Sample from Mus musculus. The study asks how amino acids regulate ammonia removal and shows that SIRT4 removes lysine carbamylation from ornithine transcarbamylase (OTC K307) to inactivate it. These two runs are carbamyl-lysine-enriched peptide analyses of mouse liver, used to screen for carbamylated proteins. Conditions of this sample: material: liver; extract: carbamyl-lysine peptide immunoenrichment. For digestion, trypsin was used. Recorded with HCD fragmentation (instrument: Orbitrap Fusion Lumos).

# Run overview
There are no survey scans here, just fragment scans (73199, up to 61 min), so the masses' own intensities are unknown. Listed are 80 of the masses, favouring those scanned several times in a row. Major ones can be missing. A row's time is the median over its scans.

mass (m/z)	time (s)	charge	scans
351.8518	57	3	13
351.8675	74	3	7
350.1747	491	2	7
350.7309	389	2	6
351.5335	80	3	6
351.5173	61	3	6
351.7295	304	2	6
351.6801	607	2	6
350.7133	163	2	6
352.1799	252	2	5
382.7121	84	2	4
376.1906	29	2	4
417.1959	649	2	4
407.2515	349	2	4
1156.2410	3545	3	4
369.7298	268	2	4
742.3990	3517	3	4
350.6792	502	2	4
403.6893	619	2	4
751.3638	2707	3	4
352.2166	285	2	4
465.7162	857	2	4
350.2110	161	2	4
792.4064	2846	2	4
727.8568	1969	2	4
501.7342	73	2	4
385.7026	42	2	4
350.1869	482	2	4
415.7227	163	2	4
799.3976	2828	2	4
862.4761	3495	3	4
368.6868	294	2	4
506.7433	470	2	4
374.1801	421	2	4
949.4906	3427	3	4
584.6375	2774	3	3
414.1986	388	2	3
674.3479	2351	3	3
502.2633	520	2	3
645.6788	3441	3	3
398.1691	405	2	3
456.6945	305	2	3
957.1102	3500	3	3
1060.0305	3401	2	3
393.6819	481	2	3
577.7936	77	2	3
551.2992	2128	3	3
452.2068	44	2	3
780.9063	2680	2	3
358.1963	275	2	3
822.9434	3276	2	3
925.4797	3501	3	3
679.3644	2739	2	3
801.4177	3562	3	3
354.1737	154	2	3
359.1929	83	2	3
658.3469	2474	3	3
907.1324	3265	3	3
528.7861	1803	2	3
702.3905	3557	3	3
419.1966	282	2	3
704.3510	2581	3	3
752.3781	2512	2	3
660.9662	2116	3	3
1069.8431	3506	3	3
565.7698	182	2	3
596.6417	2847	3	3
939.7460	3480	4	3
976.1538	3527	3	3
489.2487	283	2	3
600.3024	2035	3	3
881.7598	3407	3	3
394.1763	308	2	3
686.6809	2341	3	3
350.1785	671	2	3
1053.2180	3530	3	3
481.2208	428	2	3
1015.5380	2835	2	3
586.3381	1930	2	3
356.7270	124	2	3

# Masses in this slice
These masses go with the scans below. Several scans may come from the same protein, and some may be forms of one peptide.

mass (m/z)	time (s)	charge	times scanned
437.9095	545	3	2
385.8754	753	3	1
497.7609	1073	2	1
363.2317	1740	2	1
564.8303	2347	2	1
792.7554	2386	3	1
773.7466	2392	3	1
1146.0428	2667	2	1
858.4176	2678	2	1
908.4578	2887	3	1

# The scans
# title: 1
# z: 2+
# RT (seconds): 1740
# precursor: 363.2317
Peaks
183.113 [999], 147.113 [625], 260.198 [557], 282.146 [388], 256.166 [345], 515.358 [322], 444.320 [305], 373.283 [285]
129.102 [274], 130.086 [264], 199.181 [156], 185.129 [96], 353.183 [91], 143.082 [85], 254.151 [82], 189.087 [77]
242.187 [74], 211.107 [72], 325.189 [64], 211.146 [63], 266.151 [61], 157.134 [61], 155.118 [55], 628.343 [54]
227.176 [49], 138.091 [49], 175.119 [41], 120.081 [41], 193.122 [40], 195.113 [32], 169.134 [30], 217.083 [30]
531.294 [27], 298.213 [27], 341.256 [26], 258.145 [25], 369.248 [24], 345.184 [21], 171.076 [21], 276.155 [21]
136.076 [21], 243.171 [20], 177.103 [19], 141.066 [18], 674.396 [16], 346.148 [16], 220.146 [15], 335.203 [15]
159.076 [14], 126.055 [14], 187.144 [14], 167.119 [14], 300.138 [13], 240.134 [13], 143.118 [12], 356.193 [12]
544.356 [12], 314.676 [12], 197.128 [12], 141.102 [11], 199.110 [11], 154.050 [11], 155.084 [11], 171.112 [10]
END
Annotation: no ion series assigned
Call: not identified

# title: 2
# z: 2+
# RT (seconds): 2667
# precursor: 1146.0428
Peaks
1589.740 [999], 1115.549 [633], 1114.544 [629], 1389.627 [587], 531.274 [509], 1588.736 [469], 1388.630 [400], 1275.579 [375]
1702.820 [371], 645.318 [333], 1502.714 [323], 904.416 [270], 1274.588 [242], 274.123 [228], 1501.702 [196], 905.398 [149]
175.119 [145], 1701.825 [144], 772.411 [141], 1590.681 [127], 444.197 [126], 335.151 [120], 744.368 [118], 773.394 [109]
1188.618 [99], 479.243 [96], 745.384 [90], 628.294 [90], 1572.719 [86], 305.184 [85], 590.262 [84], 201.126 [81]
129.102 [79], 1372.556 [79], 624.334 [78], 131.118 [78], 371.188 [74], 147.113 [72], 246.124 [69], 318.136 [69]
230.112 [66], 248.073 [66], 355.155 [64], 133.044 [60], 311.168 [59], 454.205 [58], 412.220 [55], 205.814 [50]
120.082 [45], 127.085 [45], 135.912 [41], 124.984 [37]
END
Annotation: 175.119 is y1 +R, 335.151 is y2 +C(cam), 531.274 is y4 +PV, 645.318 is y5 +N, 744.368 is y6 +V, 904.416 is y7 +C(cam), 1114.544 is y9 +PL, 1388.630 is y11 +NC(cam), 1501.702 is y12 +L, 1588.736 is y13 +S, 1701.825 is y14 +L, 274.123 is b2 +LC(cam), 590.262 is b5 +STQ, 1274.588 is b11, 628.294 is y5-NH3, 444.197 is b4-H2O, 246.124 is a2, 201.126 is int. LS, 230.112 is int. TQ, 248.073 is int. C(cam)S, 133.044 is immonium C(cam), 1115.549 is y9 isotope, 1389.627 is y11 isotope, 1502.714 is y12 isotope
Call: LC(cam)STQLSLNC(cam)PLC(cam)VNPVC(cam)R (confident)

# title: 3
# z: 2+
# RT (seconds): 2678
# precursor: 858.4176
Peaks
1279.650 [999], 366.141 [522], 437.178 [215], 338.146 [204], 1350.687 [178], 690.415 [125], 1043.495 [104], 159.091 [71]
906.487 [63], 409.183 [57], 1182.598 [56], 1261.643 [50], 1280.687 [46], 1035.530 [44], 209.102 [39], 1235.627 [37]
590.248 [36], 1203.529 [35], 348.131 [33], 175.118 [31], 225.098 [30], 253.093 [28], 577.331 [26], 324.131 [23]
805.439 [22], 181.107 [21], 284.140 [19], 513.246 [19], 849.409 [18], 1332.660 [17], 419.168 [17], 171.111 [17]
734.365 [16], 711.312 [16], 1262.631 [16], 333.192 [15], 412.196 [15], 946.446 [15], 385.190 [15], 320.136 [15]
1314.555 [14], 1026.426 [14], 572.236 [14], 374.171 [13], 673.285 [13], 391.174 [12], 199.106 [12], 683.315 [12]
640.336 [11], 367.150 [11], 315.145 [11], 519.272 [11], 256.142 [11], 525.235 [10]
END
Annotation: 175.118 is y1 +R, 577.331 is y5, 690.415 is y6 +I, 805.439 is y7 +D, 906.487 is y8 +T, 1035.530 is y9 +E, 1182.598 is y10 +F, 1279.650 is y11 +P, 1350.687 is y12 +A, 1026.426 is b9, 1261.643 is y11-H2O, 1262.631 is y11-NH3, 849.409 is precursor-H2O++, 181.107 is int. HA-CO, 209.102 is int. HA, 374.171 is int. PFE, 590.248 is int. PFETD
Call: (carb)-ANHAPFETDISTLTR (fairly confident)

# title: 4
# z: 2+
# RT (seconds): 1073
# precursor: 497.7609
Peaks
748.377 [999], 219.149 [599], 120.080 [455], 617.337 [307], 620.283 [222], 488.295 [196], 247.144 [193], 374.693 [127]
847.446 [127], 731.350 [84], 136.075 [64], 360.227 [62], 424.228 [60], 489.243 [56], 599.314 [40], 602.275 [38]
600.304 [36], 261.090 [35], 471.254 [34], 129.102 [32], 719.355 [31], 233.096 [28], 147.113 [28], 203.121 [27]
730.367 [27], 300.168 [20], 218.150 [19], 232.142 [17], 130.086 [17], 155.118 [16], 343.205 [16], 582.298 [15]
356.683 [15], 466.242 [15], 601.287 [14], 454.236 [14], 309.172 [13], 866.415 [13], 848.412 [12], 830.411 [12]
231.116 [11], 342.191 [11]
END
Annotation: 147.113 is y1 +K, 488.295 is y4 +QGR, 617.337 is y5 +E, 309.172 is y5++, 748.377 is y6 +M, 374.693 is y6++, 847.446 is y7 +V, 424.228 is y7++, 247.144 is b2 +FV, 848.412 is b7, 129.102 is y1-H2O, 130.086 is y1-NH3, 343.205 is y3-NH3, 600.304 is y5-NH3, 300.168 is y5-H2O++, 730.367 is y6-H2O, 731.350 is y6-NH3, 219.149 is a2, 489.243 is precursor-NH3++, 203.121 is int. VM-CO, 231.116 is int. VM, 233.096 is int. ME-CO, 261.090 is int. ME, 342.191 is int. QGR, 120.080 is immonium F
Call: FVMEQGRK (confident)

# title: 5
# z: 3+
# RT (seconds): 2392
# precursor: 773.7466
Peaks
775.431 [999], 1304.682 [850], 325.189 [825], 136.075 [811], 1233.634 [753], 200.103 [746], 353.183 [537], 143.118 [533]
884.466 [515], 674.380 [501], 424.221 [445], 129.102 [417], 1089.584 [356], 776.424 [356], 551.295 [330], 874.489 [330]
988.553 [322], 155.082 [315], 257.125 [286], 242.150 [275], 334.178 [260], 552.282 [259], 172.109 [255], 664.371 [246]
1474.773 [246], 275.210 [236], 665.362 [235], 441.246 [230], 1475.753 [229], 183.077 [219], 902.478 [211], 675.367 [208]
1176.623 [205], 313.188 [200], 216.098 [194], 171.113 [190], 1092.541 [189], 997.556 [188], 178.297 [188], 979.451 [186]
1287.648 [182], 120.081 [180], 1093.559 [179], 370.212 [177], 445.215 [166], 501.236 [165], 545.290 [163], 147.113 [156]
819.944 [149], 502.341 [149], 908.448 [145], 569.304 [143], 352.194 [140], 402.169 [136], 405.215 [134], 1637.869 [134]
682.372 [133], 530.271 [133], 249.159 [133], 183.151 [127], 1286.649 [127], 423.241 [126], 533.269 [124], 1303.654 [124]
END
Annotation: 147.113 is y1 +K, 275.210 is y2 +K, 502.341 is y4 +QV, 674.380 is y6 +GD, 775.431 is y7 +T, 874.489 is y8 +V, 988.553 is y9 +N, 1089.584 is y10 +T, 545.290 is y10++, 1176.623 is y11 +S, 1233.634 is y12 +G, 1304.682 is y13 +A, 1474.773 is y15 +GI, 1637.869 is y16 +Y, 200.103 is b2 +QA, 257.125 is b3 +G, 370.212 is b4 +I, 441.246 is b5 +A, 569.304 is b6 +Q, 902.478 is b9 +LYG, 129.102 is y1-H2O, 1286.649 is y13-H2O, 1287.648 is y13-NH3, 183.077 is b2-NH3, 352.194 is b4-H2O, 353.183 is b4-NH3, 423.241 is b5-H2O, 424.221 is b5-NH3, 551.295 is b6-H2O, 552.282 is b6-NH3, 664.371 is b7-H2O, 665.362 is b7-NH3, 884.466 is b9-H2O, 997.556 is b10-H2O, 172.109 is a2, 143.118 is int. GI-CO, 171.113 is int. GI, 216.098 is int. TN, 242.150 is int. QL, 313.188 is int. IAQ, 334.178 is int. LYG, 405.215 is int. QLY, 136.075 is immonium Y
Call: QAGIAQLYGIAGSTNVTGDQVKK (confident)

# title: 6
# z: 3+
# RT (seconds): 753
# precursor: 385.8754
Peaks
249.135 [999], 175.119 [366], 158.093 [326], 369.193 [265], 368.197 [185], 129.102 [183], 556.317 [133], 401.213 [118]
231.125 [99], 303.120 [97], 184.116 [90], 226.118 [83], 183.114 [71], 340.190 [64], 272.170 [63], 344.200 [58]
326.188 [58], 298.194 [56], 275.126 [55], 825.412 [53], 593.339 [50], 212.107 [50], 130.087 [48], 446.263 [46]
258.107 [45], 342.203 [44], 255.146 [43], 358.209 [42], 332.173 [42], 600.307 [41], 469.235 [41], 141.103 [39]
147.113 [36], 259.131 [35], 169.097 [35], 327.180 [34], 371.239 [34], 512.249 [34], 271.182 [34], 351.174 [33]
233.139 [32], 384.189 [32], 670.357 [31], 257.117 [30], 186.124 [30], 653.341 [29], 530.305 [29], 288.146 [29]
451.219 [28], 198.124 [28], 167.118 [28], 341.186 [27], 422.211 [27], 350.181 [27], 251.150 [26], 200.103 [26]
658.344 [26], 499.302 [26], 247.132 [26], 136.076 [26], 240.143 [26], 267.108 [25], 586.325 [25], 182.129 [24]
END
Annotation: 175.119 is y1 +R, 401.213 is y3 +PE, 600.307 is y5 +AQ, 825.412 is y7 +PQ, 556.317 is b5, 158.093 is y1-NH3, 384.189 is y3-NH3, 512.249 is y4-NH3
Call: TTKPQAQPER (fairly confident)

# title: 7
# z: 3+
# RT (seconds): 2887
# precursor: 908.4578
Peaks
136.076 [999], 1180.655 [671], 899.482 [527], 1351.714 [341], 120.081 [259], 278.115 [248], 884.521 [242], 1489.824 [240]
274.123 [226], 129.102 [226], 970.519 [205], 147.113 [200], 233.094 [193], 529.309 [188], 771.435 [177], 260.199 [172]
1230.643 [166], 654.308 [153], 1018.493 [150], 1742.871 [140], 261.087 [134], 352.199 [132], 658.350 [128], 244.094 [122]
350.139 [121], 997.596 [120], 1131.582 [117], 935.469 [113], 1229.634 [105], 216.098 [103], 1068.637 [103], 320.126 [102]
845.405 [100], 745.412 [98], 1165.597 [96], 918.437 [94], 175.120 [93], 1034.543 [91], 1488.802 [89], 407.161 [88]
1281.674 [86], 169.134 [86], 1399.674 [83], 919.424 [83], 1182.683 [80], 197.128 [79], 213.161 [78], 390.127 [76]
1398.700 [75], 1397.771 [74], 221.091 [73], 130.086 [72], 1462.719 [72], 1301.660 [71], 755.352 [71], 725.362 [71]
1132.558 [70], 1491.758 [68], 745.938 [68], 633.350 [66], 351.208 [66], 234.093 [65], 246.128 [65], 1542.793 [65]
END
Annotation: 175.120 is y1 +R, 529.309 is y4 +PEK, 658.350 is y5 +E, 771.435 is y6 +I, 884.521 is y7 +I, 997.596 is y8 +I, 1068.637 is y9 +A, 1182.683 is y10 +N, 1397.771 is y12 +NT, 1742.871 is y15 +SEE, 320.126 is b3-H2O, 136.076 is immonium Y
Call: SSYATC(cam)VLVSEENTNAIIIEPEKR (fairly confident)

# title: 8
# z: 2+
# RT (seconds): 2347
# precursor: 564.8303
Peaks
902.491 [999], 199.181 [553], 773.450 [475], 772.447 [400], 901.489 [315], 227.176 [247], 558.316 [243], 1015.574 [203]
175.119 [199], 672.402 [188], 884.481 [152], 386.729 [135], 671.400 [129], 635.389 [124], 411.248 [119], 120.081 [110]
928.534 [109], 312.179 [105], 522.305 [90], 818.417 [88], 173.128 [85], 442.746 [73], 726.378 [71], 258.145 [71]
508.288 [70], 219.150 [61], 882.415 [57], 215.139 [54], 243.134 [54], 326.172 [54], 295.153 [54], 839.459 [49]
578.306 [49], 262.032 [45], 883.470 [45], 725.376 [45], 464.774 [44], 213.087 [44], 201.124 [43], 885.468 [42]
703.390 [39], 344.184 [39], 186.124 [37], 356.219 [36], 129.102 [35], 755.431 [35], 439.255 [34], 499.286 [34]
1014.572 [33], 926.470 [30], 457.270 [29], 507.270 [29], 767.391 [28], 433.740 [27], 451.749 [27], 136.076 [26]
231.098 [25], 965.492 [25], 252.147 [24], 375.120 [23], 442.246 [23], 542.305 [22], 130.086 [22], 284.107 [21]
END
Annotation: 175.119 is y1 +R, 522.305 is y4 +SFI, 635.389 is y5 +L, 772.447 is y6 +H, 386.729 is y6++, 928.534 is y8 +GV, 464.774 is y8++, 201.124 is b2 +SL, 258.145 is b3 +G, 173.128 is a2, 120.081 is immonium F
Call: SLGVHLSFIR (fairly confident) / LSGVHLSFIR (doubtful)
The order of two neighbouring residues is in doubt.
Likely co-fragmented peptide: LLETLFVHR, 2+, precursor 564.33. Ions: 227.176 is b2, 312.179 is y2, 356.219 is b3, 411.248 is y3, 457.270 is b4, 558.316 is y4, 671.400 is y5, 901.489 is y7, 1014.572 is y8

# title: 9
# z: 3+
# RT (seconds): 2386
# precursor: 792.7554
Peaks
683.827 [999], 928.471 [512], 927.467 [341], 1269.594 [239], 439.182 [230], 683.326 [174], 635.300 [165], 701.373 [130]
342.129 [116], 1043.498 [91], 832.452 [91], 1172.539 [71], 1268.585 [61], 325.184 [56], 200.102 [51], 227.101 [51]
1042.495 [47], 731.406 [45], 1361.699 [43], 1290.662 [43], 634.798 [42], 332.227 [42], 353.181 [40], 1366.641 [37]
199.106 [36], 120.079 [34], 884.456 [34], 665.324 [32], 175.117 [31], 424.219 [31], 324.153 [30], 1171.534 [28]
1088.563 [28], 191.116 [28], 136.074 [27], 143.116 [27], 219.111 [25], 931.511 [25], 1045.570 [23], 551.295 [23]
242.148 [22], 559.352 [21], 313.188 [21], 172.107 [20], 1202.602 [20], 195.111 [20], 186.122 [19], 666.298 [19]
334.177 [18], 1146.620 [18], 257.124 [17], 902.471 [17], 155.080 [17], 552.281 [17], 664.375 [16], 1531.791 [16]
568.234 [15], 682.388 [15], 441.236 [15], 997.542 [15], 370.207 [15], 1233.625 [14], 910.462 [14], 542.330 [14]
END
Compared with scan 5, this peptide measures about 57.03 Da heavier. The peaks in common include scan 5's b2, b3, b4 and b9. Shifted by that mass: that scan's y2 to 332.227, y6 to 731.406, y7 to 832.452, y8 to 931.511, y9 to 1045.570.
Annotation: 332.227 is y2 +K(cam)K, 559.352 is y4 +QV, 731.406 is y6 +GD, 832.452 is y7 +T, 931.511 is y8 +V, 1045.570 is y9 +N, 1146.620 is y10 +T, 1233.625 is y11 +S, 1290.662 is y12 +G, 1361.699 is y13 +A, 1531.791 is y15 +GI, 200.102 is b2 +QA, 257.124 is b3 +G, 370.207 is b4 +I, 682.388 is b7 +AQL, 902.471 is b9 +YG, 542.330 is y4-NH3, 353.181 is b4-NH3, 424.219 is b5-NH3, 551.295 is b6-H2O, 552.281 is b6-NH3, 664.375 is b7-H2O, 884.456 is b9-H2O, 997.542 is b10-H2O, 172.107 is a2, 136.074 is immonium Y
Call: QAGIAQLYGIAGSTNVTGDQVK(cam)K (tentative) / QAGIAQLYGIAGSTNVTGDQVKK(cam) (doubtful)
The doubt is over which residue is modified.

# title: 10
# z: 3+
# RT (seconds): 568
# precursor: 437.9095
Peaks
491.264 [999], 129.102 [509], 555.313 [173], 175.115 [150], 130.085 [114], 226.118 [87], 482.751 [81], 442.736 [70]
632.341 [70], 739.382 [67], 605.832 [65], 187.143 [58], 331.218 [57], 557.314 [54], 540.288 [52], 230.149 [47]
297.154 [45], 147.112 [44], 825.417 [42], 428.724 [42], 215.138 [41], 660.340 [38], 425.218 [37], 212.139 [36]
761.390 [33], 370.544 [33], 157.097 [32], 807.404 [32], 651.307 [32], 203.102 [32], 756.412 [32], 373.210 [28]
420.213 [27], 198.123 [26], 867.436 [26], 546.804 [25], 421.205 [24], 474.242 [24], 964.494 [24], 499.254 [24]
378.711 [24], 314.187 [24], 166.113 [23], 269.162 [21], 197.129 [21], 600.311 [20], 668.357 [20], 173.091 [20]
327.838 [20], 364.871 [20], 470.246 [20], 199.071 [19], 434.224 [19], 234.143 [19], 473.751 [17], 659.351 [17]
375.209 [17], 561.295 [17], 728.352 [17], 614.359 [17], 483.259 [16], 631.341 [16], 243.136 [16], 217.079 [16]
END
Compared with scan 6, this peptide measures about 156.10 Da heavier. Moved by the same mass: that scan's y1 to 331.218 (y2 here), y3 to 557.314 (y4 here), y5 to 756.412 (y6 here).
Annotation: 331.218 is y2 +RR, 166.113 is y2++, 557.314 is y4 +PE, 756.412 is y6 +AQ, 378.711 is y6++, 442.736 is y7++ +Q, 491.264 is y8++ +P, 555.313 is y9++ +K, 370.544 is y9+++, 605.832 is y10++ +T, 203.102 is b2 +TT, 540.288 is y4-NH3, 668.357 is y5-NH3, 739.382 is y6-NH3, 867.436 is y7-NH3, 434.224 is y7-NH3++, 964.494 is y8-NH3, 482.751 is y8-NH3++, 546.804 is y9-NH3++, 157.097 is b3-H2O++, 198.123 is int. PQ-CO, 212.139 is int. TK-H2O, 226.118 is int. PQ, 230.149 is int. TK, 297.154 is int. PQA, 651.307 is int. PQAQPE
Call: TTKPQAQPERR (confident)

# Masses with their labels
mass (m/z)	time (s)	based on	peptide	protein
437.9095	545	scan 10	TTKPQAQPERR	Fech
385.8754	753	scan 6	TTKPQAQPER	Fech
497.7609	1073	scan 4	FVMEQGRK	Fbp1
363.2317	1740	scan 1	unlabelled	-
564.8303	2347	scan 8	SLGVHLSFIR	Arfgap2 (or a close relative)
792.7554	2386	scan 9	QAGIAQLYGIAGSTNVTGDQVK(cam)K (uncertain)	Fbp1, if the peptide is right
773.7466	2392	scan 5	QAGIAQLYGIAGSTNVTGDQVKK	Fbp1
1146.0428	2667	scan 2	LC(cam)STQLSLNC(cam)PLC(cam)VNPVC(cam)R	Fech
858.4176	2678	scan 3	(carb)-ANHAPFETDISTLTR	Fbp1
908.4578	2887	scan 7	SSYATC(cam)VLVSEENTNAIIIEPEKR	Fbp1

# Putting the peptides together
- Scans 2, 6 and 10: 3 peptides of Ferrochelatase, mitochondrial (Fech, P22315). These scans cover residues 54-64 and 393-411 of its 422 residues.
- Scans 3, 4, 5 and 7: 4 peptides of Fructose-1,6-bisphosphatase 1 (Fbp1, Q9QXD6). These scans cover residues 2-24, 51-73 and 88-111 of its 338 residues. Scan 9 may belong here too.